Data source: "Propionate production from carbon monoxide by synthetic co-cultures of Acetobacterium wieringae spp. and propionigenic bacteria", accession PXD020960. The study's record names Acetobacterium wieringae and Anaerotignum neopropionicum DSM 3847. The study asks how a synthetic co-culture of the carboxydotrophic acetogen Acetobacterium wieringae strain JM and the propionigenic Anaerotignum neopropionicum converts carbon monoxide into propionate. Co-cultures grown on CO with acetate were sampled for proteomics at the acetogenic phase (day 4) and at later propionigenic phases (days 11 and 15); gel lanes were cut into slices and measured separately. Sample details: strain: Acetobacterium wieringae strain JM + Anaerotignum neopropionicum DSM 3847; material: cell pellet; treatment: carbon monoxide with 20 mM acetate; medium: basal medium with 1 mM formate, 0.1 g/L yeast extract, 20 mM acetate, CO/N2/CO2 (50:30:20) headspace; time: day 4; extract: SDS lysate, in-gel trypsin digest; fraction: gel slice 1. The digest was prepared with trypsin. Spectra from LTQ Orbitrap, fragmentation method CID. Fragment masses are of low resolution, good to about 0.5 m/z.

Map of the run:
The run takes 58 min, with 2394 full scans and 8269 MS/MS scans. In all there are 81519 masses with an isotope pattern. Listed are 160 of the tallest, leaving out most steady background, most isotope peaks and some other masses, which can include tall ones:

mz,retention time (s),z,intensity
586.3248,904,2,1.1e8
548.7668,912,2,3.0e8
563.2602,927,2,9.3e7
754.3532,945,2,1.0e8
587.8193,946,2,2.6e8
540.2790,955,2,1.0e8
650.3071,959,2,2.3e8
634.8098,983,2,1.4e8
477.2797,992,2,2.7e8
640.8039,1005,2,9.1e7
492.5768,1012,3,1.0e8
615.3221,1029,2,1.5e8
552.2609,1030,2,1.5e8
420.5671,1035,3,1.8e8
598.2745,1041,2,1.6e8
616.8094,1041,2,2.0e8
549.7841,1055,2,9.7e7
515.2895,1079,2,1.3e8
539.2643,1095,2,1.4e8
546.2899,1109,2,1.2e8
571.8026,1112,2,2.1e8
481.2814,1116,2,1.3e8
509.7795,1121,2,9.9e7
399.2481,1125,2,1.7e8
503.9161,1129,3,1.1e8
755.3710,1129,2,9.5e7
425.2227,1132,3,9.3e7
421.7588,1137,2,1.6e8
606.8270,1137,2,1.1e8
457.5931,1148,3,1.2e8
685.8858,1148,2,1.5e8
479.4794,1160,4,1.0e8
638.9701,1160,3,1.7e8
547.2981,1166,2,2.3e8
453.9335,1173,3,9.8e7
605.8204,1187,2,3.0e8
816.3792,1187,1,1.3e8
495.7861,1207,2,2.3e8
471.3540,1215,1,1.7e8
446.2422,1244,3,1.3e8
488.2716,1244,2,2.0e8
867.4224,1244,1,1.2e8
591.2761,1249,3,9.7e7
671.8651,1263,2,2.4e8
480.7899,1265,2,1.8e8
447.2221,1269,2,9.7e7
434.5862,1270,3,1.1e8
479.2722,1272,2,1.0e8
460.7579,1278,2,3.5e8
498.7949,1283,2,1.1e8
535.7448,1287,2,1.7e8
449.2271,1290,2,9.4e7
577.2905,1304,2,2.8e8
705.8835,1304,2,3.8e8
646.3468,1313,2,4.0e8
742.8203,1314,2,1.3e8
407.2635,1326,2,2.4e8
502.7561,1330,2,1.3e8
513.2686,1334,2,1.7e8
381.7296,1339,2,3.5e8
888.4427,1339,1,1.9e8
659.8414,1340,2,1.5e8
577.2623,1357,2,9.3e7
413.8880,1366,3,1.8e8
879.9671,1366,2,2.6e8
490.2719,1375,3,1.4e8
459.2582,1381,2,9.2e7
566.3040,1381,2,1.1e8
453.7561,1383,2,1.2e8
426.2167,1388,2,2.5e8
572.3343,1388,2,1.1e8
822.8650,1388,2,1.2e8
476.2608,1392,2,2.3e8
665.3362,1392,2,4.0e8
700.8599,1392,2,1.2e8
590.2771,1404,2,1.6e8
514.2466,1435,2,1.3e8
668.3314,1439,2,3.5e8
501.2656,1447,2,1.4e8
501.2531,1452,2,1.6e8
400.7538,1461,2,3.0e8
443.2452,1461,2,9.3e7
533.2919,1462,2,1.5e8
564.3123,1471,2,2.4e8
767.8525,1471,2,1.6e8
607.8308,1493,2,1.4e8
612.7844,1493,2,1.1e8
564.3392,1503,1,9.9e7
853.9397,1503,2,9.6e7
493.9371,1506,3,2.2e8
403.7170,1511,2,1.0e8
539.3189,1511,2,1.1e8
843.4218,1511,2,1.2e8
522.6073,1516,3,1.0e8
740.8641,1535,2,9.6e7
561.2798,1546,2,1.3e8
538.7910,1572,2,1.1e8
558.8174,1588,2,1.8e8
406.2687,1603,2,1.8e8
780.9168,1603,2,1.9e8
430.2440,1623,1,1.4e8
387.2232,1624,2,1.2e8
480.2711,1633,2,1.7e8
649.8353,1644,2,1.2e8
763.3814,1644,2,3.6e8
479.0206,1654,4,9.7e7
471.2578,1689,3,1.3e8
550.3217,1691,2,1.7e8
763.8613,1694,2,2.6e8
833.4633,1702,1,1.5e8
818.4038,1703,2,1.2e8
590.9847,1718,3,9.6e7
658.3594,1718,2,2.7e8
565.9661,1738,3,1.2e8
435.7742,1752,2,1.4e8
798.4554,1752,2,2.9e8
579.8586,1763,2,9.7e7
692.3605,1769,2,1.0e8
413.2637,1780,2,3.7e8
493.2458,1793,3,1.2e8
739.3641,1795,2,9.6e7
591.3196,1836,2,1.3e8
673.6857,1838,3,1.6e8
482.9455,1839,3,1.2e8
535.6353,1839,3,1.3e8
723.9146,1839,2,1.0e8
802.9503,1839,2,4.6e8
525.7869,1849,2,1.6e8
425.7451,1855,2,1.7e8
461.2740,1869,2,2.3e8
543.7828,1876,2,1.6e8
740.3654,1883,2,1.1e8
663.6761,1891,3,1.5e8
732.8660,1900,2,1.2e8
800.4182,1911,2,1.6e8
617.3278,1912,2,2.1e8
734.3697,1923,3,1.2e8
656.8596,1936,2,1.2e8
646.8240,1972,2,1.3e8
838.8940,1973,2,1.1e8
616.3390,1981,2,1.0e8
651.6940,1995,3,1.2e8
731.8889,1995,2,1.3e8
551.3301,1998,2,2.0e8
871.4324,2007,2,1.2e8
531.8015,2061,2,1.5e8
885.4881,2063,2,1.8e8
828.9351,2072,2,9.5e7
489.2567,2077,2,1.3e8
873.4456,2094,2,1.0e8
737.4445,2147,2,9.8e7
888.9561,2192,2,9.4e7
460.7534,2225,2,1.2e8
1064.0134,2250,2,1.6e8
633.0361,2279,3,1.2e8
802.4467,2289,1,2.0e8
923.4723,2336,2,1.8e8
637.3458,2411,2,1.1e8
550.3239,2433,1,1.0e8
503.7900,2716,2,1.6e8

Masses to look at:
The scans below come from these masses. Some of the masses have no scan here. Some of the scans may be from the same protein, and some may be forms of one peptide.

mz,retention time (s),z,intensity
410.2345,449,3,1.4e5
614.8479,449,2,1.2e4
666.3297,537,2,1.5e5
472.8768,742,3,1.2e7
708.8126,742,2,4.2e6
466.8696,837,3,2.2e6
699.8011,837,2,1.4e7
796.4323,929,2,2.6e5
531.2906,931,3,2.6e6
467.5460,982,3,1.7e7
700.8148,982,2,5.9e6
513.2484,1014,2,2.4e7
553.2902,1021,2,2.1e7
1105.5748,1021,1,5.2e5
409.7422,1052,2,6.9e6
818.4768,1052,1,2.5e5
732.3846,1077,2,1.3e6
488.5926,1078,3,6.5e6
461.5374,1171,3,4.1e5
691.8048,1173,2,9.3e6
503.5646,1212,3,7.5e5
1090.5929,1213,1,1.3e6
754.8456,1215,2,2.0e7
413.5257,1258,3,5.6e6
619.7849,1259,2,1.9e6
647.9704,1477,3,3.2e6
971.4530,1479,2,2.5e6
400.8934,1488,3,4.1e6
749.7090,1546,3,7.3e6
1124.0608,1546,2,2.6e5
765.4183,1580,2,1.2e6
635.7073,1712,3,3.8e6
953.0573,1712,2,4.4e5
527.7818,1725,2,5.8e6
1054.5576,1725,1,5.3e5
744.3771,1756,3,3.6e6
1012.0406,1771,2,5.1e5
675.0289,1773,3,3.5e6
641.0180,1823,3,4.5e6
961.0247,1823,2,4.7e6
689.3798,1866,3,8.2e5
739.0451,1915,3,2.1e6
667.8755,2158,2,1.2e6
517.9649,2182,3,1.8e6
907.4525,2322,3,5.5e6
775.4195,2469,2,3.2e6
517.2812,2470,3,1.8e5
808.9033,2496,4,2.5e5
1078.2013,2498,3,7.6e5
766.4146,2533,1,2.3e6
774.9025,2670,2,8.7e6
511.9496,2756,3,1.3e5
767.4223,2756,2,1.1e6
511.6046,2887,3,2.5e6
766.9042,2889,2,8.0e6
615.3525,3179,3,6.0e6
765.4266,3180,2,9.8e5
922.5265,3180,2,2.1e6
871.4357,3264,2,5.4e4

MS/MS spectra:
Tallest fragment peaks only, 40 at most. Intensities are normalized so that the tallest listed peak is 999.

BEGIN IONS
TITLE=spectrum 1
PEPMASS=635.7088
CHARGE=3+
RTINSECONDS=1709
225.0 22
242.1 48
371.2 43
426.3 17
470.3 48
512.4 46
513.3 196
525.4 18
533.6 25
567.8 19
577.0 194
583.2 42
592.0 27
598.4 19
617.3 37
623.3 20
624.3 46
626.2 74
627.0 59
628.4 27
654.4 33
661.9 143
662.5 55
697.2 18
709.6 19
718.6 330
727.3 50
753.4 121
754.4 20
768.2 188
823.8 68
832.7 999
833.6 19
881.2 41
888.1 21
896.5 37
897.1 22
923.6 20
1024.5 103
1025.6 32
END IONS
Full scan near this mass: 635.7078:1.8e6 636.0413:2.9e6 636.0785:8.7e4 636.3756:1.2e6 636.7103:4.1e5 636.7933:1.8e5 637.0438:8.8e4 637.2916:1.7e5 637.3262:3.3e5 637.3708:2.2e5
Proposed sequence: IQEVLAVKPSIVDPATPK
Confidence: near certain, 99%
Lower-ranked matches: none close
Protein: ABC transporter ATP-binding protein/permease (LNN31_01370, A0ABY6HF04)
Peak annotations: y5 (513.3); y6 (628.4); y7 (727.3); y10 (1024.5); y11 2+ (577.0); y13 2+ (661.9); y14 2+ (718.6); y15 2+ (768.2); y16 2+ (832.7); y17 2+ (896.5); b2 (242.1); b3 (371.2); b4 (470.3); b6 (654.4); b7 (753.4); y12-H2O 2+ (617.3); b2-NH3 (225.0); b7 isotope (754.4); y10 isotope (1025.6)

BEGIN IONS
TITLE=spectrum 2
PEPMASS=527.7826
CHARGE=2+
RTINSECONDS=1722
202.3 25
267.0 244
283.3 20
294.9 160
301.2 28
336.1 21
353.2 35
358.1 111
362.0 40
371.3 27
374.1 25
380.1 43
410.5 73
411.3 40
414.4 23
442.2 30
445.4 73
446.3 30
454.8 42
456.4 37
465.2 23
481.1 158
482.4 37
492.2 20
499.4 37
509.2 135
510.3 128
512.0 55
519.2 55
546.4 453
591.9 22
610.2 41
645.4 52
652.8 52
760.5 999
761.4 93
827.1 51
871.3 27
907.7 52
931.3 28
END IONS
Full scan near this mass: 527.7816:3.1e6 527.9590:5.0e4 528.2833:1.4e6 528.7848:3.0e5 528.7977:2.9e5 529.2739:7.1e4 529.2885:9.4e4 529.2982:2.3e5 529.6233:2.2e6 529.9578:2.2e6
Proposed sequence: FFDVTAGAVK
Confidence: near certain, 99%
Lower-ranked matches: none close
Protein: ABC transporter ATP-binding protein/permease (LNN31_01370, A0ABY6HF04)
Peak annotations: y4 (374.1); y6 (546.4); y7 (645.4); y8 (760.5); y9 (907.7); b2 (294.9); b4 (509.2); b5 (610.2); a2 (267.0); a4 (481.1); y8 isotope (761.4)

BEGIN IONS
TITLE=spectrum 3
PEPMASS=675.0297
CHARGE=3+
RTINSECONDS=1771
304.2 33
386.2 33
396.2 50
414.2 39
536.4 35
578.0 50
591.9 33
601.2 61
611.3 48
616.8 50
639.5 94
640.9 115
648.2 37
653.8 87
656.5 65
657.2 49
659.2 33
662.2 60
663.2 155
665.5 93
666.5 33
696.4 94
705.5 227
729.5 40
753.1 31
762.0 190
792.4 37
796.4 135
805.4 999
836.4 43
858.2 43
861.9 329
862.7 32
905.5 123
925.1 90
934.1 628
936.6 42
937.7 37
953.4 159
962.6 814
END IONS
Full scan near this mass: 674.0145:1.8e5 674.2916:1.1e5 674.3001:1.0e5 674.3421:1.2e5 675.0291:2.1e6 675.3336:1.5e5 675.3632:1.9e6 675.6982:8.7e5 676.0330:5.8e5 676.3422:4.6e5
Proposed sequence: VGGSISIESEKGSGTNIFLK
Confidence: near certain, 99%
Lower-ranked matches: none close
Protein: Chemotaxis protein CheA (FXB42_08955, A0A5D0WPC7)
Peak annotations: y7 (792.4); y9 (936.6); y12 2+ (640.9); y13 2+ (705.5); y14 2+ (762.0); y15 2+ (805.4); y16 2+ (861.9); y17 2+ (905.5); y18 2+ (934.1); y19 2+ (962.6); b5 (414.2); y13-H2O 2+ (696.4); y15-H2O 2+ (796.4); y18-H2O 2+ (925.1); y19-H2O 2+ (953.4); b5-H2O (396.2)

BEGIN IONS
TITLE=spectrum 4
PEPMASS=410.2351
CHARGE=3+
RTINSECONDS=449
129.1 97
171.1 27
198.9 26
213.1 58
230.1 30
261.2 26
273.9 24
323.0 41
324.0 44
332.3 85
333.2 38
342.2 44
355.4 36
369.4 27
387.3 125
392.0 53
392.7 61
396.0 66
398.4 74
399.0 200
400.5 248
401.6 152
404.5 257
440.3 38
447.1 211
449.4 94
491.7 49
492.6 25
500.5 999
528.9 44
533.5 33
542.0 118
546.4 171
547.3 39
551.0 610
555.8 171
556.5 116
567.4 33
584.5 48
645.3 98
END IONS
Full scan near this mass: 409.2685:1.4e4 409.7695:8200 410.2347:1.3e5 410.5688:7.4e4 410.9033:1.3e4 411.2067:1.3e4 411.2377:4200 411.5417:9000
Proposed sequence: KTPEKVVDANK
Confidence: near certain, 99%
Lower-ranked matches: none close
Protein: Chemotaxis protein CheA (FXB42_08955, A0A5D0WPC7)
Peak annotations: y2 (261.2); y3 (332.3); y4 (447.1); y5 (546.4); y5 2+ (273.9); y6 (645.3); y7 2+ (387.3); y9 2+ (500.5); y10 2+ (551.0); b2 (230.1); b5 (584.5); b7 2+ (392.0); b8 2+ (449.4); y1-H2O (129.1); b10 2+ or y10-H2O 2+ (542.0); parent-H2O 3+ (404.5); y5 isotope (547.3)

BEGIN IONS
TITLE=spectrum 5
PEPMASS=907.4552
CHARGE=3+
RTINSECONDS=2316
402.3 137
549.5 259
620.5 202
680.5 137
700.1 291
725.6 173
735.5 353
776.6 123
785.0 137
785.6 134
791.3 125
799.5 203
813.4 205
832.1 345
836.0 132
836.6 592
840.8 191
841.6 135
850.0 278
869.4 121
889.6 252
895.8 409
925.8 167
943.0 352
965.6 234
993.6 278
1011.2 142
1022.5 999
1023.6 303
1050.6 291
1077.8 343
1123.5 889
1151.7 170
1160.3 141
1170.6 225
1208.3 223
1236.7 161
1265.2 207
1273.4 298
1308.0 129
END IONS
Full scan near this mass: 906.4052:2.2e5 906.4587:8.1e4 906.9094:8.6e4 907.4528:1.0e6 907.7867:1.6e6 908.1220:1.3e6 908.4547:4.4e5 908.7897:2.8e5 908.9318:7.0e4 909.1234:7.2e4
Proposed sequence: IKNNETLLDENEALTGETDAFLNR
Confidence: near certain, 99%
Lower-ranked matches: none close
Protein: Chemotaxis protein CheA (FXB42_08955, A0A5D0WPC7)
Peak annotations: y3 (402.3); y4 (549.5); y5 (620.5); y6 (735.5); y7 (836.6); y8 (965.6); y9 (1022.5); y10 (1123.5); y11 (1236.7); y12 (1308.0); y15 2+ (840.8); y18 2+ (1011.2); b7 (813.4); b10 (1170.6); b14 2+ (799.5); b15 2+ (850.0); b17 2+ (943.0); b18 2+ (993.6); b21 2+ (1160.3); b20-H2O 2+ (1077.8); a7 (785.6); y9 isotope (1023.6)

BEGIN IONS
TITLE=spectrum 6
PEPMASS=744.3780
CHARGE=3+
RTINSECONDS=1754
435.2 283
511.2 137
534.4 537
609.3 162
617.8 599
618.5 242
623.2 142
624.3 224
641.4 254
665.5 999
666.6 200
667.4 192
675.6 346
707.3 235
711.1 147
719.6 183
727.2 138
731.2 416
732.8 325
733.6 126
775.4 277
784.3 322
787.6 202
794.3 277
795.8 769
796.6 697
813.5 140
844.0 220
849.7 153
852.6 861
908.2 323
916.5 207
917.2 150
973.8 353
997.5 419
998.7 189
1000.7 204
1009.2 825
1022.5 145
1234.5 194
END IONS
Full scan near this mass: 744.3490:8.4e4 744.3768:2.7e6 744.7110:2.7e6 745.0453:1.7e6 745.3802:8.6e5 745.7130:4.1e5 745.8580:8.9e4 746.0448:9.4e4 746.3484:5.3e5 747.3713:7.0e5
Proposed sequence: ITANQLIKDPDNNEMVM(ox)IR
Confidence: near certain, 98%
Lower-ranked matches: none close
Protein: Chemotaxis protein CheA (FXB42_08955, A0A5D0WPC7)
Peak annotations: y3 (435.2); y4 (534.4); y5 (665.5); y6 (794.3); y8 (1022.5); y10 (1234.5); y10 2+ (617.8); y11 2+ (675.6); y13 2+ (795.8); y14 2+ (852.6); y15 2+ (916.5); y16 2+ (973.8); y17 2+ (1009.2); b6 (641.4); b9 (997.5); b13 2+ (719.6); b14 2+ (784.3); b15 2+ (849.7); b5-NH3 (511.2); b6-NH3 (624.3); y5 isotope (666.6); b9 isotope (998.7)

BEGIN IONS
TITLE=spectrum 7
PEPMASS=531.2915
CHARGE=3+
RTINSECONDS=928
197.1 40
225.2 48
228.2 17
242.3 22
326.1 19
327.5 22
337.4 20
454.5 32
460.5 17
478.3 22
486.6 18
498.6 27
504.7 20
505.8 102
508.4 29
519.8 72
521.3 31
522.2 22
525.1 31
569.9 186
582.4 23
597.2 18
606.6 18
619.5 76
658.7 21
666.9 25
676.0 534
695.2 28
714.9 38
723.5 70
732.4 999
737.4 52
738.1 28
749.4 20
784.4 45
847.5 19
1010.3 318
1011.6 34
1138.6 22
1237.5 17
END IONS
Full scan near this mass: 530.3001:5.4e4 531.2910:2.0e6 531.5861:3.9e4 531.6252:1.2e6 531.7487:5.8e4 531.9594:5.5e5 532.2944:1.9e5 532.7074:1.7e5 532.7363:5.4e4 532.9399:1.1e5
Proposed sequence: KLLVKPEEEYSEK
Confidence: near certain, 99%
Lower-ranked matches: none close
Protein: Chemotaxis protein CheA (FXB42_08955, A0A5D0WPC7)
Peak annotations: y6 (784.4); y8 (1010.3); y8 2+ (505.8); y9 (1138.6); y9 2+ (569.9); y10 (1237.5); y10 2+ (619.5); y11 2+ (676.0); y12 2+ (732.4); b2 (242.3); b4 (454.5); b5 (582.4); b11 2+ (658.7); y4-H2O (508.4); y11-H2O 2+ (666.9); b2-NH3 (225.2)

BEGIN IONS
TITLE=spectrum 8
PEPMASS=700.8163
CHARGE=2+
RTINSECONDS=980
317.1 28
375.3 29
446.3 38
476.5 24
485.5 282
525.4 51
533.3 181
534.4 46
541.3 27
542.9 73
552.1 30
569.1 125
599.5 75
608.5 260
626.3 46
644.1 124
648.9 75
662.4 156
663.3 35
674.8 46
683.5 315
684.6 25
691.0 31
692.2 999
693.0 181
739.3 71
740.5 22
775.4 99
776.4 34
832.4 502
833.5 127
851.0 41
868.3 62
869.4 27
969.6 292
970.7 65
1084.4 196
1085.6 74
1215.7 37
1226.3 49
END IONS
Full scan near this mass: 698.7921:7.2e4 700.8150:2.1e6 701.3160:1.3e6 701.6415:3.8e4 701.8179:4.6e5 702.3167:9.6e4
Proposed sequence: NAMDHGLESAAER
Confidence: near certain, 99%
Lower-ranked matches: none close
Protein: Chemotaxis protein CheA (FXB42_08955, A0A5D0WPC7)
Peak annotations: y3 (375.3); y4 (446.3); y5 (533.3); y6 (662.4); y7 (775.4); y8 (832.4); y9 (969.6); y9 2+ (485.5); y10 (1084.4); y10 2+ (542.9); y11 (1215.7); y11 2+ (608.5); b3 (317.1); b5 (569.1); b6 (626.3); b7 (739.3); b8 (868.3); b12 (1226.3); b5-NH3 (552.1); a5 (541.3); y12 2+ or y6-H2O (644.1); parent-H2O 2+ (692.2); y5 isotope (534.4); y6 isotope (663.3); b7 isotope (740.5); y7 isotope (776.4); y8 isotope (833.5); b8 isotope (869.4); y9 isotope (970.7)

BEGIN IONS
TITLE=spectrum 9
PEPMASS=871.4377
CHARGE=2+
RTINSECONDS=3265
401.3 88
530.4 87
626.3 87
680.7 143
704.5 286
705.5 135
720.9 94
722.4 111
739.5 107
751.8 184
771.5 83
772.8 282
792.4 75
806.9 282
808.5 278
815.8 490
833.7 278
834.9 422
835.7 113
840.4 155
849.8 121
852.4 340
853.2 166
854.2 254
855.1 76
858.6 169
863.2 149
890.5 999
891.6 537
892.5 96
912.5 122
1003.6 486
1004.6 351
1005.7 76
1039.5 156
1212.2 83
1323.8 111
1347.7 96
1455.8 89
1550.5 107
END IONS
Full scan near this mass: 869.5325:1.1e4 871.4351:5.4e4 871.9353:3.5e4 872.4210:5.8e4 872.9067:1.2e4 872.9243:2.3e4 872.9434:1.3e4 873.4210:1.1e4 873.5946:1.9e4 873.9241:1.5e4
Proposed sequence: FTFDDIIGESSELLR
Confidence: near certain, 99%
Lower-ranked matches: none close
Protein: AAA domain-containing protein (FXB42_01090, A0A5D0WVC2)
Peak annotations: y3 (401.3); y4 (530.4); y6 (704.5); y7 (833.7); y8 (890.5); y9 (1003.6); b5 (626.3); b6 (739.5); b7 (852.4); b12-H2O (1323.8); y6 isotope (705.5); b7 isotope (853.2); y8 isotope (891.6); y9 isotope (1004.6)

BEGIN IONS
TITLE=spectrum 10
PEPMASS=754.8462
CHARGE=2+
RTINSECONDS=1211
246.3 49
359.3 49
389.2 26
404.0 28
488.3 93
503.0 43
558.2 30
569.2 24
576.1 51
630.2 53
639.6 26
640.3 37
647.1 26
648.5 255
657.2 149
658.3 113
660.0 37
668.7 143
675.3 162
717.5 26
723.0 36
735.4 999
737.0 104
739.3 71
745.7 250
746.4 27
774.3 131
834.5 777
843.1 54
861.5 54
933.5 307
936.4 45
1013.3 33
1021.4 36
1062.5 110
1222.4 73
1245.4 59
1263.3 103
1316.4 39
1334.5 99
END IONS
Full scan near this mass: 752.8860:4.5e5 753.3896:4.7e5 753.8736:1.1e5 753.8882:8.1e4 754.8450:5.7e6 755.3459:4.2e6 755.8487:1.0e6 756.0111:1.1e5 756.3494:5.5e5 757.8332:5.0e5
Proposed sequence: ATNC(cam)EVVSC(cam)ELAR
Confidence: near certain, 99%
Lower-ranked matches: none close
Protein: Propanediol utilization microcompartment protein PduB (pduB, A0A1F2PF52)
Peak annotations: y2 (246.3); y3 (359.3); y4 (488.3); y5 (648.5); y6 (735.4); y7 (834.5); y8 (933.5); y9 (1062.5); y11 2+ (668.7); b5 (576.1); b6 (675.3); b7 (774.3); b8 (861.5); b9 (1021.4); b11 (1263.3); b12 (1334.5); y5-H2O (630.2); y6-H2O (717.5); y11-H2O 2+ (660.0); b5-H2O (558.2); b6-H2O (657.2); b11-H2O (1245.4); parent-H2O 2+ (745.7)

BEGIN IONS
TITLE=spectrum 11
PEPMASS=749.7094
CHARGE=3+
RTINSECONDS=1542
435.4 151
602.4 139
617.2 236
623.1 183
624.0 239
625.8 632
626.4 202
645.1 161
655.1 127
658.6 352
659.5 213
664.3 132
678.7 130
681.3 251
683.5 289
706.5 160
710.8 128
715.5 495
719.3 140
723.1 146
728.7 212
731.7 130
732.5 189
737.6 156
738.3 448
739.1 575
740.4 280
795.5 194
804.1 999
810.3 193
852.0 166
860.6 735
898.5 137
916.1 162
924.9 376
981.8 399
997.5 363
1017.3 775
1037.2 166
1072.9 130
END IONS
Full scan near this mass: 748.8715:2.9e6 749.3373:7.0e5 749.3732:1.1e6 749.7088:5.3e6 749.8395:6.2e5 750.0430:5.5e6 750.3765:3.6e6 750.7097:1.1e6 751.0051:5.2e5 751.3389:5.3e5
Against scan 6, this peptide measures about 15.99 Da heavier. Recurring here: that scan's b9, b13 2+ and y3. Moved by the same mass, divided by the ion's charge: that scan's y5 to 681.3, y6 to 810.3, y10 2+ to 625.8, y11 2+ to 683.5, y13 2+ to 804.1.
Proposed sequence: ITANQLIKDPDNNEM(ox)VM(ox)IR
Confidence: near certain, 99%
Lower-ranked matches: none close
Protein: Chemotaxis protein CheA (FXB42_08955, A0A5D0WPC7)
Peak annotations: y3 (435.4); y5 (681.3); y6 (810.3); y10 2+ (625.8); y11 2+ (683.5); y13 2+ (804.1); y14 2+ (860.6); y15 2+ (924.9); y16 2+ (981.8); y17 2+ (1017.3); b9 (997.5); b13 2+ (719.3); b18 2+ (1037.2); y5-NH3 (664.3)

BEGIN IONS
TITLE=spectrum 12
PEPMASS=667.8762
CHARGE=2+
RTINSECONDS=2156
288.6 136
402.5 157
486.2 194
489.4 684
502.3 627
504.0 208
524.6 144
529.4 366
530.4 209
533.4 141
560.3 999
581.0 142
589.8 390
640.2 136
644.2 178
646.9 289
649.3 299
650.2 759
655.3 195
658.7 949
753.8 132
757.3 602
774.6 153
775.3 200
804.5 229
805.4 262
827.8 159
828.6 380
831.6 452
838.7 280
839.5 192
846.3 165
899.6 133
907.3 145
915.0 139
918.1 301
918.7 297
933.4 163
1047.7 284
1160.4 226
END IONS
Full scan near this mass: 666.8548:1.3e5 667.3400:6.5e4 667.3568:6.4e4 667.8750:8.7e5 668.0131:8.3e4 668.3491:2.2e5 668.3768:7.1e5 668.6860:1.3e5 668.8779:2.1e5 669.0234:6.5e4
Proposed sequence: GVLFSGTIASNLR
Confidence: near certain, 99%
Lower-ranked matches: none close
Protein: ABC transporter ATP-binding protein/permease (LNN31_01370, A0ABY6HF04)
Peak annotations: y3 (402.5); y4 (489.4); y5 (560.3); y7 (774.6); y8 (831.6); y9 (918.7); y11 2+ (589.8); b8 (775.3); b9 (846.3); b10 (933.4); y6-H2O (655.3); b5-H2O (486.2); b9-H2O (828.6); y10 2+ or a6 (533.4); b11 or y10-H2O (1047.7); parent-H2O 2+ (658.7)

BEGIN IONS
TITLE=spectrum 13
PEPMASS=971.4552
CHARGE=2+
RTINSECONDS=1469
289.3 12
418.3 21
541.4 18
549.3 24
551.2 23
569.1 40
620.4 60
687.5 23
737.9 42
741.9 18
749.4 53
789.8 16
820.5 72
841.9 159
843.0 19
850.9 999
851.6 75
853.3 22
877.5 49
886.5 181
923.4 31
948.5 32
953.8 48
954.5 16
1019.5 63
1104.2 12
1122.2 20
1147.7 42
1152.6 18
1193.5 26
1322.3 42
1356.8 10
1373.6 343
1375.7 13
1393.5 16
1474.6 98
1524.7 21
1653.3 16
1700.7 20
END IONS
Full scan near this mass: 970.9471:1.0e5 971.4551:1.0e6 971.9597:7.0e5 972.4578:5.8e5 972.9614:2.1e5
Proposed sequence: GLAPETPEQAQAEAMENR
Confidence: near certain, 99%
Lower-ranked matches: none close
Protein: Chemotaxis protein CheA (FXB42_08955, A0A5D0WPC7)
Peak annotations: y2 (289.3); y3 (418.3); y4 (549.3); y5 (620.4); y6 (749.4); y7 (820.5); y8 (948.5); y9 (1019.5); y10 (1147.7); y12 (1373.6); y12 2+ (687.5); y13 (1474.6); y13 2+ (737.9); y15 (1700.7); y15 2+ (850.9); y16 2+ (886.5); b6 (569.1); b9 (923.4); b12 (1193.5); b15 (1524.7); y15-H2O 2+ (841.9); y16-H2O 2+ (877.5); b6-H2O (551.2); b14-H2O (1375.7)

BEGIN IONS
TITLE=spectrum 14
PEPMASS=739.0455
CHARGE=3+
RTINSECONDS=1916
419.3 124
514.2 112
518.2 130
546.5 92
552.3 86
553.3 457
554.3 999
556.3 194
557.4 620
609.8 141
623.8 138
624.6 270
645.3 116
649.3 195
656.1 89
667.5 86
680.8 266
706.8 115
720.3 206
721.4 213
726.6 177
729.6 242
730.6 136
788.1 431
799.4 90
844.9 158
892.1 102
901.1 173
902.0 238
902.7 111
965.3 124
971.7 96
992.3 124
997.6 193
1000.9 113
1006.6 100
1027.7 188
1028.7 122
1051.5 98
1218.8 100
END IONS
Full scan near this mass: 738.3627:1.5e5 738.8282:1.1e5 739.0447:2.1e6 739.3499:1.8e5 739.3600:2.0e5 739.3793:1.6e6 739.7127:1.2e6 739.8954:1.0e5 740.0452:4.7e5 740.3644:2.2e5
Against scan 6, the neutral mass is about 16.00 Da lighter. The peaks in common include scan 6's b9. Moved by the same mass, divided by the ion's charge: that scan's y3 to 419.3, y4 to 518.2, y5 to 649.3, y8 to 1006.6, y10 2+ to 609.8.
Proposed sequence: ITANQLIKDPDNNEMVMIR
Confidence: near certain, 99%
Lower-ranked matches: none close
Protein: Chemotaxis protein CheA (FXB42_08955, A0A5D0WPC7)
Peak annotations: y3 (419.3); y4 (518.2); y5 (649.3); y8 (1006.6); y10 2+ (609.8); y11 2+ (667.5); y13 2+ (788.1); y14 2+ (844.9); y17 2+ (1000.9); y18 2+ (1051.5); b9 (997.6); y14-H2O 3+ (557.4)

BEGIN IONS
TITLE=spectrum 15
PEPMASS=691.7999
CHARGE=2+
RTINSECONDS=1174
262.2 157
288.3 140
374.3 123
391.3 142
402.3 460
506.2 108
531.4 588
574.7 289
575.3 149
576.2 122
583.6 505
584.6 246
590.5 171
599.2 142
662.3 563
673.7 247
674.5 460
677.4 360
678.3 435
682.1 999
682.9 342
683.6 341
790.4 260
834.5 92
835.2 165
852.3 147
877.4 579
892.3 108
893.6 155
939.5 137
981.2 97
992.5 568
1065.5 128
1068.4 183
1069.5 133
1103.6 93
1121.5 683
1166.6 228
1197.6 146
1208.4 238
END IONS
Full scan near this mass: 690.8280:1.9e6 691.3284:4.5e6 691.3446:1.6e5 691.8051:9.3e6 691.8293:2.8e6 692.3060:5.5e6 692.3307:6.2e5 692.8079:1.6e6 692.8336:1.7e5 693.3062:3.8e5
Proposed sequence: FNEDSQMENIR
Confidence: very likely, 90%
Lower-ranked matches: none close
Protein: Chemotaxis protein CheA (FXB42_08955, A0A5D0WPC7)
Peak annotations: y2 (288.3); y3 (402.3); y4 (531.4); y5 (662.3); y6 (790.4); y7 (877.4); y8 (992.5); y9 (1121.5); b2 (262.2); b3 (391.3); b4 (506.2); b7 (852.3); b8 (981.2); b10 (1208.4)

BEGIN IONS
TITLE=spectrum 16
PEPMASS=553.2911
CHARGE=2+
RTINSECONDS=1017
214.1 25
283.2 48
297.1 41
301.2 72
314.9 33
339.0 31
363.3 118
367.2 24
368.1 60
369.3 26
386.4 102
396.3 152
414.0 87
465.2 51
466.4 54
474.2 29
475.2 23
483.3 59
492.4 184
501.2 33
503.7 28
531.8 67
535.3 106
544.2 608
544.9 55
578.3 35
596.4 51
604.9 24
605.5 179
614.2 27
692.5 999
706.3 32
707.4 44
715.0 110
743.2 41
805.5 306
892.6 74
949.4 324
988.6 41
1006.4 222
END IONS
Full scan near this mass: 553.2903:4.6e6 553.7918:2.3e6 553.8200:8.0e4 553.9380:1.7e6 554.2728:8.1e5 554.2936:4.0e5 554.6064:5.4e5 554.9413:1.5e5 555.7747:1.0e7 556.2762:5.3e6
Proposed sequence: VGGSISIESEK
Confidence: near certain, 99%
Lower-ranked matches: none close
Protein: Chemotaxis protein CheA (FXB42_08955, A0A5D0WPC7)
Peak annotations: y3 (363.3); y4 (492.4); y5 (605.5); y6 (692.5); y7 (805.5); y8 (892.6); y9 (949.4); y10 (1006.4); b3 (214.1); b4 (301.2); b5 (414.0); b6 (501.2); y10-H2O (988.6); b4-H2O (283.2); b5-H2O (396.3); b6-H2O (483.3); b7-H2O (596.4); a5 (386.4); parent-H2O 2+ (544.2)

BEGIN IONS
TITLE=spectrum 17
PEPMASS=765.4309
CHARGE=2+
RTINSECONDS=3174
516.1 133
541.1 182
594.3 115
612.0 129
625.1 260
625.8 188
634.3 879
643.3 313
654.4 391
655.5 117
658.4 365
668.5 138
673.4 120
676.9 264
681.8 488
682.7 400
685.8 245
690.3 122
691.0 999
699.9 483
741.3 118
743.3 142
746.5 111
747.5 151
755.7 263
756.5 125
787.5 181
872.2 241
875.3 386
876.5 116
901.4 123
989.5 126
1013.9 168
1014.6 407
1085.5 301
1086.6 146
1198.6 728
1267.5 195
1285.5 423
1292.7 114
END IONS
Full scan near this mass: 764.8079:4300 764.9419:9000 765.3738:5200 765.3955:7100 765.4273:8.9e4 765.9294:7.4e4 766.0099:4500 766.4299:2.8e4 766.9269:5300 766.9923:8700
Proposed sequence: ADKETIENIALSIL
Confidence: near certain, 99%
Lower-ranked matches: none close
Protein: Chemotaxis protein CheA (FXB42_08955, A0A5D0WPC7)
Peak annotations: y5 (516.1); y7 (743.3); b6 (658.4); b7 (787.5); b8 (901.4); b9 (1014.6); b10 (1085.5); b11 (1198.6); b12 (1285.5); b12 2+ (643.3); b13 2+ (699.9)

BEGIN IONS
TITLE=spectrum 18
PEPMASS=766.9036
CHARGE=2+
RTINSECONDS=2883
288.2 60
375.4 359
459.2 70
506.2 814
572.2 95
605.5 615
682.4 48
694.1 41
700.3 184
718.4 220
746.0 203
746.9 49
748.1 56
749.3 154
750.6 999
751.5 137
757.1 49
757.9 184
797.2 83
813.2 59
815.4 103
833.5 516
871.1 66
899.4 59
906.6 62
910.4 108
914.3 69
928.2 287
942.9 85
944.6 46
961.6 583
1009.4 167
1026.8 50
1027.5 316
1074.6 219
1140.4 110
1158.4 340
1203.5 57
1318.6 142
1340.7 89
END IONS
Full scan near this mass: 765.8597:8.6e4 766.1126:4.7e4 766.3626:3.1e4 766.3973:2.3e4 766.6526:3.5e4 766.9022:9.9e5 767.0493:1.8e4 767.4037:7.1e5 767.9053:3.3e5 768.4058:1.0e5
Proposed sequence: LTDELQDIVMSIR
Confidence: near certain, 99%
Lower-ranked matches: none close
Protein: Chemotaxis protein CheA (FXB42_08955, A0A5D0WPC7)
Peak annotations: y2 (288.2); y3 (375.4); y4 (506.2); y5 (605.5); y6 (718.4); y7 (833.5); y8 (961.6); y9 (1074.6); y10 (1203.5); y11 (1318.6); b4 (459.2); b5 (572.2); b6 (700.3); b7 (815.4); b8 (928.2); b9 (1027.5); b10 (1158.4); y8-NH3 (944.6); b6-H2O (682.4); b7-H2O (797.2); b8-H2O (910.4); b9-H2O (1009.4); b10-H2O (1140.4); b12-H2O (1340.7); parent-H2O 2+ (757.9)

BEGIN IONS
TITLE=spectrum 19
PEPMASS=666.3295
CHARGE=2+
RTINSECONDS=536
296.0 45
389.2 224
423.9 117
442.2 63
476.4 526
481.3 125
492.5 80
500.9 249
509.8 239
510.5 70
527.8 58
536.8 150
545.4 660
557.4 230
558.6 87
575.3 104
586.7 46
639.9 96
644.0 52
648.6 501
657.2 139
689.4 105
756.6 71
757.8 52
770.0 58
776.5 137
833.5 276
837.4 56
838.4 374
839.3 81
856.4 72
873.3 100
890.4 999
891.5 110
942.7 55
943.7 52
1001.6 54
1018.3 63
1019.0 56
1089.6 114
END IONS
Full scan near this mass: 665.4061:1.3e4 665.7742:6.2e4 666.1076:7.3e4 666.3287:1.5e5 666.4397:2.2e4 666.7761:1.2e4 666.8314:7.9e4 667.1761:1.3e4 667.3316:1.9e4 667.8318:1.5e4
Proposed sequence: EIAQGGSNVSGGQK
Confidence: near certain, 99%
Lower-ranked matches: none close
Protein: ABC transporter ATP-binding protein/permease (LNN31_01370, A0ABY6HF04)
Peak annotations: y4 (389.2); y5 (476.4); y6 (575.3); y7 (689.4); y8 (776.5); y9 (833.5); y10 (890.4); y11 2+ (509.8); y12 (1089.6); y12 2+ (545.4); b4 (442.2); b9 (856.4); y11-NH3 (1001.6); y11-H2O 2+ (500.9); b5-H2O (481.3); b9-H2O (838.4); parent-H2O 2+ (657.2); b9-H2O isotope (839.3); y10 isotope (891.5)

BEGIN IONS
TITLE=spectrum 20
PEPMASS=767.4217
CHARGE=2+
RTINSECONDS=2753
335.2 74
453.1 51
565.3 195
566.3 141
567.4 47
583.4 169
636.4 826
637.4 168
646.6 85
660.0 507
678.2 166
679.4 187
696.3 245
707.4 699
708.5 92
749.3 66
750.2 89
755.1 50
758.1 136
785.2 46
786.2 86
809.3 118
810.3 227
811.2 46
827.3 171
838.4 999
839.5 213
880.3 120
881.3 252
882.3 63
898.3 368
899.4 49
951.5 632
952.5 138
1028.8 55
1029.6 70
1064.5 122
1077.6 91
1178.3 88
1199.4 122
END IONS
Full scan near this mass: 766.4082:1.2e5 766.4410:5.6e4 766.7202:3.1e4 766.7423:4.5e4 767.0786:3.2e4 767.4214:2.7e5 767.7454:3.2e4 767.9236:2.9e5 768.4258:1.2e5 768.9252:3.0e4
Proposed sequence: EILNLIMAPGFSTK
Confidence: near certain, 99%
Lower-ranked matches: none close
Protein: Chemotaxis protein CheA (FXB42_08955, A0A5D0WPC7)
Peak annotations: y3 (335.2); y6 (636.4); y7 (707.4); y8 (838.4); y9 (951.5); y10 (1064.5); y12 2+ (646.6); b5 (583.4); b6 (696.3); b7 (827.3); b8 (898.3); b11 (1199.4); b4-NH3 (453.1); b5-H2O (565.3); b6-H2O (678.2); b6-NH3 (679.4); b7-NH3 (810.3); y6 isotope (637.4); y7 isotope (708.5); b7-NH3 isotope (811.2); y8 isotope (839.5); b8 isotope (899.4); y9 isotope (952.5)

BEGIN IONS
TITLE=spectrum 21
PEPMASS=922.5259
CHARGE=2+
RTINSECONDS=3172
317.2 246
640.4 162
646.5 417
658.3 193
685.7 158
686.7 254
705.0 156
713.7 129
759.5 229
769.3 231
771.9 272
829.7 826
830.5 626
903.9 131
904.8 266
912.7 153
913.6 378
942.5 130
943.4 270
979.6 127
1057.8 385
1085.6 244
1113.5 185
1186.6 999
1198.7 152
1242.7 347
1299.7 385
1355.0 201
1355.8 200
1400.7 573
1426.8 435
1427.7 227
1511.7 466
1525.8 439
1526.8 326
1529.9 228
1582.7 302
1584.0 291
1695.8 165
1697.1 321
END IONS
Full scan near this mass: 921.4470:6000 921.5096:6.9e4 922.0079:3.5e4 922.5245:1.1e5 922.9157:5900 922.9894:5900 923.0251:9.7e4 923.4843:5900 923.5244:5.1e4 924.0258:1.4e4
Relative to scan 17, this peptide measures about 314.19 Da heavier. The two peak together, so the shorter may have broken off the longer in the ion source. Shared peaks include scan 17's b6, b10 and b11. Shifted by that mass: scan 17's y5 to 830.5 (y8 here), y7 to 1057.8 (y10 here).
Proposed sequence: ADKETIENIALSILSVK
Confidence: near certain, 99%
Lower-ranked matches: none close
Protein: Chemotaxis protein CheA (FXB42_08955, A0A5D0WPC7)
Peak annotations: y6 (646.5); y7 (759.5); y8 (830.5); y9 (943.4); y10 (1057.8); y11 (1186.6); y12 (1299.7); y13 (1400.7); y14 (1529.9); y15 2+ (829.7); b6 (658.3); b10 (1085.6); b11 (1198.7); b14 (1511.7); b6-H2O (640.4); b7-H2O (769.3); parent-H2O 2+ (913.6)

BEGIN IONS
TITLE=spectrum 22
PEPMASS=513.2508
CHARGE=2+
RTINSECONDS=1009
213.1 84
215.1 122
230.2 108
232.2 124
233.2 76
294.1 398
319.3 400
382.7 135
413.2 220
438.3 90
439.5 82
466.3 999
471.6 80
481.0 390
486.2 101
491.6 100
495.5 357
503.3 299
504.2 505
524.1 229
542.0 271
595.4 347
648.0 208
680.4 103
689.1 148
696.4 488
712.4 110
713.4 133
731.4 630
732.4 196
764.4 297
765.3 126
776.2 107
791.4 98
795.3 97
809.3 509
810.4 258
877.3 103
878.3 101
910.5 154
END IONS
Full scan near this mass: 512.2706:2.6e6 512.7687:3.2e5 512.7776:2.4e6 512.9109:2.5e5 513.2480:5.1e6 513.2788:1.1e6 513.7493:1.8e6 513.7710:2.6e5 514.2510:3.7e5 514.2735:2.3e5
Proposed sequence: ESITEFSGR
Confidence: toss-up, 55%
Lower-ranked matches: ETVTEFSGR [long shot, 30%]
The fragments do not clearly separate these candidates.
Peak annotations for the leading candidate: y2 (232.2); y3 (319.3); y4 (466.3); y5 (595.4); y6 (696.4); y7 (809.3); b4-H2O (413.2); parent-H2O 2+ (504.2); y7 isotope (810.4)

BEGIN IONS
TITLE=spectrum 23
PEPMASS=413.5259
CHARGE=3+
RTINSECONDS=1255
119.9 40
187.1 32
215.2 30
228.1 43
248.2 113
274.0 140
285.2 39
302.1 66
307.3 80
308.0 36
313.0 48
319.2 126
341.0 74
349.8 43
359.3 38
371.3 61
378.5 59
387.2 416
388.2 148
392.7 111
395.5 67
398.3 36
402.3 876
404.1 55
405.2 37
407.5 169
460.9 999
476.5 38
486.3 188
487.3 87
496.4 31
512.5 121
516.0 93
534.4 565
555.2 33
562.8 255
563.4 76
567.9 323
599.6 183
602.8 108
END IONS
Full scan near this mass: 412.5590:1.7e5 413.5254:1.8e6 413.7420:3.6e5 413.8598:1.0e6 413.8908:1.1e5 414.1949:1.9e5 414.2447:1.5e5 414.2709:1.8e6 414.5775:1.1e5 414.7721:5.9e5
Proposed sequence: NGFFC(cam)HVETK
Confidence: near certain, 99%
Lower-ranked matches: none close
Protein: Chemotaxis protein CheA (FXB42_08955, A0A5D0WPC7)
Peak annotations: y2 (248.2); y5 2+ (307.3); y6 2+ (387.2); y7 2+ (460.9); y8 2+ (534.4); y9 2+ (562.8); b3 (319.2); b8 2+ (496.4); y3-H2O (359.3); parent-H2O 3+ (407.5)

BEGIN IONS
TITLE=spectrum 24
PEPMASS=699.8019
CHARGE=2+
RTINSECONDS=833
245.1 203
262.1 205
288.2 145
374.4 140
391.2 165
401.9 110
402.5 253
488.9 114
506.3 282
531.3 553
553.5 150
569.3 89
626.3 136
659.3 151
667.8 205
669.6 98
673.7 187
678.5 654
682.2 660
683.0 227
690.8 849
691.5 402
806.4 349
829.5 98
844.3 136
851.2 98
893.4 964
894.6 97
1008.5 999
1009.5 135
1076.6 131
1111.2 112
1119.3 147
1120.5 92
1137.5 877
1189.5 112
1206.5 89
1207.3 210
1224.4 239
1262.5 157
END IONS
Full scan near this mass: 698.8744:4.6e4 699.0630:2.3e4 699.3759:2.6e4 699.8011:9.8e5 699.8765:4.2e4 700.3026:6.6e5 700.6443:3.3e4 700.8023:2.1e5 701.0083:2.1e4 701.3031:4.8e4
Relative to scan 15, this peptide measures about 16.00 Da heavier. Recurring here: scan 15's b2, b3, b4, y2 and y4. Shifted by that mass: that scan's b10 to 1224.4, y5 to 678.5, y6 to 806.4, y7 to 893.4, y8 to 1008.5.
Proposed sequence: FNEDSQM(ox)ENIR
Confidence: near certain, 99%
Lower-ranked matches: none close
Protein: Chemotaxis protein CheA (FXB42_08955, A0A5D0WPC7)
Peak annotations: y2 (288.2); y4 (531.3); y5 (678.5); y6 (806.4); y7 (893.4); y8 (1008.5); y9 (1137.5); y9 2+ (569.3); y10 2+ (626.3); b2 (262.1); b3 (391.2); b4 (506.3); b10 (1224.4); b2-NH3 (245.1); b10-H2O (1206.5); parent-H2O 2+ (690.8); y7 isotope (894.6); y8 isotope (1009.5)

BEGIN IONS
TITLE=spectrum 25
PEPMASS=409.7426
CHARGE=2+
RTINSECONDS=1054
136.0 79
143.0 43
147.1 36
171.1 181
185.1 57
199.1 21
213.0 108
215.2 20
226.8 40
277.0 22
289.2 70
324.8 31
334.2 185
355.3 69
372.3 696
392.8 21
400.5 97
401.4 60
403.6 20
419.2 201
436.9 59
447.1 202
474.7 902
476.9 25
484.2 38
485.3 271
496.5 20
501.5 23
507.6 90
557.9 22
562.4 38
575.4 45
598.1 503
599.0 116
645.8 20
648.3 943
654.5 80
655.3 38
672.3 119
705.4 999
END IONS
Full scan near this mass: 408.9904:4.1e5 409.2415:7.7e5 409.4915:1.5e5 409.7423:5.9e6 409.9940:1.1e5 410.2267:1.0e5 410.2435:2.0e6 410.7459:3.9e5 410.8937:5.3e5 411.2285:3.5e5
Proposed sequence: IGYIPQK
Confidence: near certain, 99%
Lower-ranked matches: none close
Protein: ABC transporter ATP-binding protein/permease (LNN31_01370, A0ABY6HF04)
Peak annotations: y1 (147.1); y3 (372.3); y4 (485.3); y5 (648.3); y5 2+ (324.8); y6 (705.4); b2 (171.1); b3 (334.2); b4 (447.1); b6 (672.3); a4 (419.2); parent-H2O 2+ (400.5); immonium Y (136.0)

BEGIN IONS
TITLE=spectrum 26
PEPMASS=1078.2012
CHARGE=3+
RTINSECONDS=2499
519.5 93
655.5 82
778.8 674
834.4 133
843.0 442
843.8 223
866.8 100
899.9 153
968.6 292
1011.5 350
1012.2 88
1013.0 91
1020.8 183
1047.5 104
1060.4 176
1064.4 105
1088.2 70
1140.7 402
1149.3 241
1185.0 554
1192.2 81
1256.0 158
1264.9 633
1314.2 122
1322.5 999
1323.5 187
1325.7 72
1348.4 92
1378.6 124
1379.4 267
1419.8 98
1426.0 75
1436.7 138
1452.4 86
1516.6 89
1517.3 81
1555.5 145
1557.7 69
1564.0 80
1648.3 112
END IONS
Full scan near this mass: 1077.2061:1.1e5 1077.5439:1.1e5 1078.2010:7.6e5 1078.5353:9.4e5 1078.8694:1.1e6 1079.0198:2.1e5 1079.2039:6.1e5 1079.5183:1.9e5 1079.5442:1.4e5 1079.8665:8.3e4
Proposed sequence: SIEFLDC(cam)AQEEIIEPEIETKPEVVETGK
Confidence: very likely, 90%
Lower-ranked matches: none close
Protein: Chemotaxis protein CheA (FXB42_08955, A0A5D0WPC7)
Peak annotations: y14 (1555.5); y14 2+ (778.8); y14 3+ (519.5); y15 2+ (843.0); y16 2+ (899.9); y18 2+ (1020.8); y20 2+ (1149.3); y21 2+ (1185.0); y22 2+ (1264.9); y24 2+ (1378.6); y25 2+ (1452.4); y26 2+ (1516.6); b9 (1064.4); b11 (1322.5); y27-H2O 2+ (1564.0); y15-NH3 2+ or y15-H2O 2+ (834.4); y25 3+ or y9-H2O (968.6); y26 3+ or y18-H2O 2+ (1011.5); b11 isotope (1323.5)

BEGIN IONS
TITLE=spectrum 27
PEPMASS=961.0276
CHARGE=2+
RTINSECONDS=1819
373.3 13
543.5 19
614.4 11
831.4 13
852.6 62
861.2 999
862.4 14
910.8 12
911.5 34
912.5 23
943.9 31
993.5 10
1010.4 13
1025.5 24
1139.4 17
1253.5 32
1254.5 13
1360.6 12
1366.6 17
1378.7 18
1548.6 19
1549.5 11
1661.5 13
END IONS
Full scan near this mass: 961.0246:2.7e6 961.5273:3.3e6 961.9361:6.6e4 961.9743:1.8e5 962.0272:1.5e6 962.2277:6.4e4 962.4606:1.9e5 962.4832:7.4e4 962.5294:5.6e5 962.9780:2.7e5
Proposed sequence: TVPEQLNNNPEAAGIILK
Confidence: near certain, 99%
Lower-ranked matches: none close
Protein: Chemotaxis protein CheA (FXB42_08955, A0A5D0WPC7)
Peak annotations: y6 (614.4); y9 (911.5); y10 (1025.5); y12 (1253.5); y16 2+ (861.2); b9 (1010.4); b13-H2O (1360.6); y9 isotope (912.5); y12 isotope (1254.5)

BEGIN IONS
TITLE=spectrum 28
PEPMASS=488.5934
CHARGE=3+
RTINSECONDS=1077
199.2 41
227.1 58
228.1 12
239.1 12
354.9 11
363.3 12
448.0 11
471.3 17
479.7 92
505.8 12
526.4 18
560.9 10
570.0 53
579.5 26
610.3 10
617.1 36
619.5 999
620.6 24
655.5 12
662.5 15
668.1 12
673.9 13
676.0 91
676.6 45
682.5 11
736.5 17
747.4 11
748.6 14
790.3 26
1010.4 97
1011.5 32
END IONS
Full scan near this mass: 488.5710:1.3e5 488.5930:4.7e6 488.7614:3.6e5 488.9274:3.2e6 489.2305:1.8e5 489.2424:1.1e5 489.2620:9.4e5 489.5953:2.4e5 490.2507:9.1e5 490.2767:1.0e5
Relative to scan 7, the neutral mass is about 128.09 Da lighter. The peaks in common include that scan's y8, y9 2+, y10 2+ and y11 2+.
Proposed sequence: LLVKPEEEYSEK
Confidence: near certain, 99%
Lower-ranked matches: none close
Protein: Chemotaxis protein CheA (FXB42_08955, A0A5D0WPC7)
Peak annotations: y8 (1010.4); y9 2+ (570.0); y10 2+ (619.5); y11 2+ (676.0); b2 (227.1); a2 (199.2); y8 isotope (1011.5)

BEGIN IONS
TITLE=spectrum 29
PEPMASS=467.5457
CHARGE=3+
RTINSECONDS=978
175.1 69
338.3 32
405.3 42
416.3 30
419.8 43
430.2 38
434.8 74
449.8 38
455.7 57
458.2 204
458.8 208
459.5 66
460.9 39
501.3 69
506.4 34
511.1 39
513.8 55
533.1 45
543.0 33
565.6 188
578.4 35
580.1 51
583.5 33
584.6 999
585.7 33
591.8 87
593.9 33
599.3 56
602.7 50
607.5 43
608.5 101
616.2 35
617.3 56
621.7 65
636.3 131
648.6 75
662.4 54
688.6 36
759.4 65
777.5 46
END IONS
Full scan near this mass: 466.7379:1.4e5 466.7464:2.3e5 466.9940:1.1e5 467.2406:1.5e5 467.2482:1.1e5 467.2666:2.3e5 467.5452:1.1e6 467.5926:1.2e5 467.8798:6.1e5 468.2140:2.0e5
The same neutral mass as scan 8, in a different charge state and at about the same time. Recurring here: scan 8's y5, y6, y10 2+ and y11 2+.
Proposed sequence: NAMDHGLESAAER
Confidence: very likely, 90%
Lower-ranked matches: none close
Protein: Chemotaxis protein CheA (FXB42_08955, A0A5D0WPC7)
Peak annotations: y1 (175.1); y5 (533.1); y6 (662.4); y10 2+ (543.0); y11 2+ (608.5); b8 2+ (434.8); b10 2+ (513.8)

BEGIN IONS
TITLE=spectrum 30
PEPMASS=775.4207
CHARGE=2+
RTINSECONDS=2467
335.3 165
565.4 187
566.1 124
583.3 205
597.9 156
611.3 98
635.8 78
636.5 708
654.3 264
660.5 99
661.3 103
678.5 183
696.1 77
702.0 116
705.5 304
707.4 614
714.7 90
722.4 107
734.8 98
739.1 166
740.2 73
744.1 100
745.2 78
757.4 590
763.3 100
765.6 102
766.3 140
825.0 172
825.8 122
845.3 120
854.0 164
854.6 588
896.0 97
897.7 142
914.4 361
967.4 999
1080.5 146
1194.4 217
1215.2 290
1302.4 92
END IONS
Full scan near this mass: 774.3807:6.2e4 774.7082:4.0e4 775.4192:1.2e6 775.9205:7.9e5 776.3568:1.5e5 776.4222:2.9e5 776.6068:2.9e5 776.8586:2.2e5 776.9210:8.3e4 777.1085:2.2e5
Against scan 20, this peptide measures about 16.00 Da heavier. The peaks in common include that scan's b5, b6, y3, y6 and y7. Shifted by that mass, divided by the ion's charge: scan 20's b8 to 914.4, y8 to 854.6, y9 to 967.4, y10 to 1080.5, y12 2+ to 654.3.
Proposed sequence: EILNLIM(ox)APGFSTK
Confidence: near certain, 99%
Lower-ranked matches: none close
Protein: Chemotaxis protein CheA (FXB42_08955, A0A5D0WPC7)
Peak annotations: y3 (335.3); y6 (636.5); y7 (707.4); y8 (854.6); y9 (967.4); y10 (1080.5); y11 (1194.4); y11 2+ (597.9); y12 2+ (654.3); b5 (583.3); b6 (696.1); b8 (914.4); b12 (1302.4); y13-H2O 2+ (702.0); b5-H2O (565.4); b5-NH3 (566.1); b6-H2O (678.5); parent-H2O 2+ (766.3)

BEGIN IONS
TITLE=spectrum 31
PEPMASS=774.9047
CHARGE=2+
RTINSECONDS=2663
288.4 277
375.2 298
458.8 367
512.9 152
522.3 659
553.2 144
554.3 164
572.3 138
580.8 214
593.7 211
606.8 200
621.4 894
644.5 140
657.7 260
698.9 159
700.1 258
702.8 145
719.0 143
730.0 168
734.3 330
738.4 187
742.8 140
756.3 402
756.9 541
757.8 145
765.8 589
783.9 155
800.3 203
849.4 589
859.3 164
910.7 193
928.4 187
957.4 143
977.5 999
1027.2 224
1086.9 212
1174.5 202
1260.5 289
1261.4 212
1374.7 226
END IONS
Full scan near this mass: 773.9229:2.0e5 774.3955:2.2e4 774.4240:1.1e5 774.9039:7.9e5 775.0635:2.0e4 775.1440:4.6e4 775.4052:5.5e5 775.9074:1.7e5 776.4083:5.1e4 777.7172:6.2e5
Compared with scan 18, this peptide measures about 16.00 Da heavier. Shared peaks include scan 18's b5, b6, b8, y2 and y3. Shifted by that mass: scan 18's b10 to 1174.5, y4 to 522.3, y5 to 621.4, y6 to 734.3, y7 to 849.4.
Proposed sequence: LTDELQDIVM(ox)SIR
Confidence: near certain, 99%
Lower-ranked matches: none close
Protein: Chemotaxis protein CheA (FXB42_08955, A0A5D0WPC7)
Peak annotations: y2 (288.4); y3 (375.2); y4 (522.3); y5 (621.4); y6 (734.3); y7 (849.4); y8 (977.5); b5 (572.3); b6 (700.1); b8 (928.4); b10 (1174.5); b12 (1374.7); b5-H2O (554.3); parent-H2O 2+ (765.8)

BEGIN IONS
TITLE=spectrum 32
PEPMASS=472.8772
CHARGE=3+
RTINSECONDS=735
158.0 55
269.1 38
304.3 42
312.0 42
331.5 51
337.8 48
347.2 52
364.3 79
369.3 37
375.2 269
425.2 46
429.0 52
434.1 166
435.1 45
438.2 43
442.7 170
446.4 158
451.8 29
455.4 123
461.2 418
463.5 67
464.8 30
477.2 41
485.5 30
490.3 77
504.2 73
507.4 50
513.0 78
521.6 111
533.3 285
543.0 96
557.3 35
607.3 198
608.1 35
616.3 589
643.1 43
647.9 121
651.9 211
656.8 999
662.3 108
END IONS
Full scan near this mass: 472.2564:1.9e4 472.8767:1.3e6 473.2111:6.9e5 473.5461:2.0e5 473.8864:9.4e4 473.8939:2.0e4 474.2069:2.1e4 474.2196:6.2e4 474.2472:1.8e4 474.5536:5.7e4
Against scan 8, this peptide measures about 15.99 Da heavier. Shared peaks include scan 8's y3, y4, y5, y6, y9 2+ and y10 2+. Shifted by that mass, divided by the ion's charge: that scan's y11 2+ to 616.3.
Proposed sequence: NAM(ox)DHGLESAAER
Confidence: near certain, 99%
Lower-ranked matches: none close
Protein: Chemotaxis protein CheA (FXB42_08955, A0A5D0WPC7)
Peak annotations: y2 (304.3); y3 (375.2); y4 (446.4); y5 (533.3); y6 (662.3); y9 2+ (485.5); y10 2+ (543.0); y11 2+ (616.3); y12 2+ (651.9); b8 2+ (442.7); b10 2+ (521.6); y11-H2O 2+ (607.3); b8-H2O 2+ or b8-NH3 2+ (434.1)

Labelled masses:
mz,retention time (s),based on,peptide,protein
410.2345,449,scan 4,KTPEKVVDANK,Chemotaxis protein CheA (A0A5D0WPC7)
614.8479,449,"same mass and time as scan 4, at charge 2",KTPEKVVDANK,Chemotaxis protein CheA (A0A5D0WPC7)
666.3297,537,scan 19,EIAQGGSNVSGGQK,ABC transporter ATP-binding protein/permease (A0ABY6HF04)
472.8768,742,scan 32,NAM(ox)DHGLESAAER,Chemotaxis protein CheA (A0A5D0WPC7)
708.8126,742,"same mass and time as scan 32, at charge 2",NAM(ox)DHGLESAAER,Chemotaxis protein CheA (A0A5D0WPC7)
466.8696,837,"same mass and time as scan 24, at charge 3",FNEDSQM(ox)ENIR,Chemotaxis protein CheA (A0A5D0WPC7)
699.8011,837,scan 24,FNEDSQM(ox)ENIR,Chemotaxis protein CheA (A0A5D0WPC7)
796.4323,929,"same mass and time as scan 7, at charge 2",KLLVKPEEEYSEK,Chemotaxis protein CheA (A0A5D0WPC7)
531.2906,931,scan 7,KLLVKPEEEYSEK,Chemotaxis protein CheA (A0A5D0WPC7)
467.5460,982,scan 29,NAMDHGLESAAER,Chemotaxis protein CheA (A0A5D0WPC7)
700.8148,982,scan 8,NAMDHGLESAAER,Chemotaxis protein CheA (A0A5D0WPC7)
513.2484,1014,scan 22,ESITEFSGR (uncertain),-
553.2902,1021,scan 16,VGGSISIESEK,Chemotaxis protein CheA (A0A5D0WPC7)
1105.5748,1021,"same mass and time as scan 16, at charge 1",VGGSISIESEK,Chemotaxis protein CheA (A0A5D0WPC7)
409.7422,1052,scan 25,IGYIPQK,ABC transporter ATP-binding protein/permease (A0ABY6HF04)
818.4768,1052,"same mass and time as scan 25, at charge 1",IGYIPQK,ABC transporter ATP-binding protein/permease (A0ABY6HF04)
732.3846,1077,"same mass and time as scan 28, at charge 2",LLVKPEEEYSEK,Chemotaxis protein CheA (A0A5D0WPC7)
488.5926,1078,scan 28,LLVKPEEEYSEK,Chemotaxis protein CheA (A0A5D0WPC7)
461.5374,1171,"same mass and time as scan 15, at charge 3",FNEDSQMENIR,Chemotaxis protein CheA (A0A5D0WPC7)
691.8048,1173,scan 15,FNEDSQMENIR,Chemotaxis protein CheA (A0A5D0WPC7)
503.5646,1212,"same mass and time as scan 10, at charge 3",ATNC(cam)EVVSC(cam)ELAR,pduB
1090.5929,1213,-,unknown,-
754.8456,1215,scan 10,ATNC(cam)EVVSC(cam)ELAR,pduB
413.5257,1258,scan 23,NGFFC(cam)HVETK,Chemotaxis protein CheA (A0A5D0WPC7)
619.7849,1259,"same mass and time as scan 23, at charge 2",NGFFC(cam)HVETK,Chemotaxis protein CheA (A0A5D0WPC7)
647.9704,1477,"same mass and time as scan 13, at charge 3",GLAPETPEQAQAEAMENR,Chemotaxis protein CheA (A0A5D0WPC7)
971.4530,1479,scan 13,GLAPETPEQAQAEAMENR,Chemotaxis protein CheA (A0A5D0WPC7)
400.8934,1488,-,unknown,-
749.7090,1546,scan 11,ITANQLIKDPDNNEM(ox)VM(ox)IR,Chemotaxis protein CheA (A0A5D0WPC7)
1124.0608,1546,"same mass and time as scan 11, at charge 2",ITANQLIKDPDNNEM(ox)VM(ox)IR,Chemotaxis protein CheA (A0A5D0WPC7)
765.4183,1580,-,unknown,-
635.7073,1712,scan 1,IQEVLAVKPSIVDPATPK,ABC transporter ATP-binding protein/permease (A0ABY6HF04)
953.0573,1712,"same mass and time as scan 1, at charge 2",IQEVLAVKPSIVDPATPK,ABC transporter ATP-binding protein/permease (A0ABY6HF04)
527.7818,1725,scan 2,FFDVTAGAVK,ABC transporter ATP-binding protein/permease (A0ABY6HF04)
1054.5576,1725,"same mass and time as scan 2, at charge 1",FFDVTAGAVK,ABC transporter ATP-binding protein/permease (A0ABY6HF04)
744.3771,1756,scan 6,ITANQLIKDPDNNEMVM(ox)IR,Chemotaxis protein CheA (A0A5D0WPC7)
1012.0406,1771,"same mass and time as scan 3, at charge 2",VGGSISIESEKGSGTNIFLK,Chemotaxis protein CheA (A0A5D0WPC7)
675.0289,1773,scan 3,VGGSISIESEKGSGTNIFLK,Chemotaxis protein CheA (A0A5D0WPC7)
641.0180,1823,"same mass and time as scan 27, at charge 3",TVPEQLNNNPEAAGIILK,Chemotaxis protein CheA (A0A5D0WPC7)
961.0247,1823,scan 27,TVPEQLNNNPEAAGIILK,Chemotaxis protein CheA (A0A5D0WPC7)
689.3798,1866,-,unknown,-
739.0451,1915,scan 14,ITANQLIKDPDNNEMVMIR,Chemotaxis protein CheA (A0A5D0WPC7)
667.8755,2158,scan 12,GVLFSGTIASNLR,ABC transporter ATP-binding protein/permease (A0ABY6HF04)
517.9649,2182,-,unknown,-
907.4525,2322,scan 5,IKNNETLLDENEALTGETDAFLNR,Chemotaxis protein CheA (A0A5D0WPC7)
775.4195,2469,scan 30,EILNLIM(ox)APGFSTK,Chemotaxis protein CheA (A0A5D0WPC7)
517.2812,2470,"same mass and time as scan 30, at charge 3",EILNLIM(ox)APGFSTK,Chemotaxis protein CheA (A0A5D0WPC7)
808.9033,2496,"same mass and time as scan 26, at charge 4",SIEFLDC(cam)AQEEIIEPEIETKPEVVETGK,Chemotaxis protein CheA (A0A5D0WPC7)
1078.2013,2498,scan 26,SIEFLDC(cam)AQEEIIEPEIETKPEVVETGK,Chemotaxis protein CheA (A0A5D0WPC7)
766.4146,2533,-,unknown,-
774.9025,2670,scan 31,LTDELQDIVM(ox)SIR,Chemotaxis protein CheA (A0A5D0WPC7)
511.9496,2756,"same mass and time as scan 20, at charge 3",EILNLIMAPGFSTK,Chemotaxis protein CheA (A0A5D0WPC7)
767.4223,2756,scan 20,EILNLIMAPGFSTK,Chemotaxis protein CheA (A0A5D0WPC7)
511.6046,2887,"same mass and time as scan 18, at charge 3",LTDELQDIVMSIR,Chemotaxis protein CheA (A0A5D0WPC7)
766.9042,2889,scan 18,LTDELQDIVMSIR,Chemotaxis protein CheA (A0A5D0WPC7)
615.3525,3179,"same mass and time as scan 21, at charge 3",ADKETIENIALSILSVK,Chemotaxis protein CheA (A0A5D0WPC7)
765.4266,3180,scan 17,ADKETIENIALSIL,Chemotaxis protein CheA (A0A5D0WPC7)
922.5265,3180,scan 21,ADKETIENIALSILSVK,Chemotaxis protein CheA (A0A5D0WPC7)
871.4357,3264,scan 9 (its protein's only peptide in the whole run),FTFDDIIGESSELLR,AAA domain-containing protein (A0A5D0WVC2) (rests on one peptide)

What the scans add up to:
- Scans 1, 2, 12, 19 and 25: 5 peptides of ABC transporter ATP-binding protein/permease (LNN31_01370, A0ABY6HF04). These scans cover residues 473-490, 550-559, 577-596 and 630-643 of its 744 residues.
- Scans 3, 4, 5, 6, 7, 8, 11, 13, 14, 15, 16, 17, 18, 20, 21, 23, 24, 26, 27, 28, 29, 30, 31 and 32: 17 peptides of Chemotaxis protein CheA (FXB42_08955, A0A5D0WPC7). These scans cover residues 111-134, 137-154, 208-218, 235-318, 375-387, 442-454, 500-526, 549-568 and 601-619 of its 712 residues.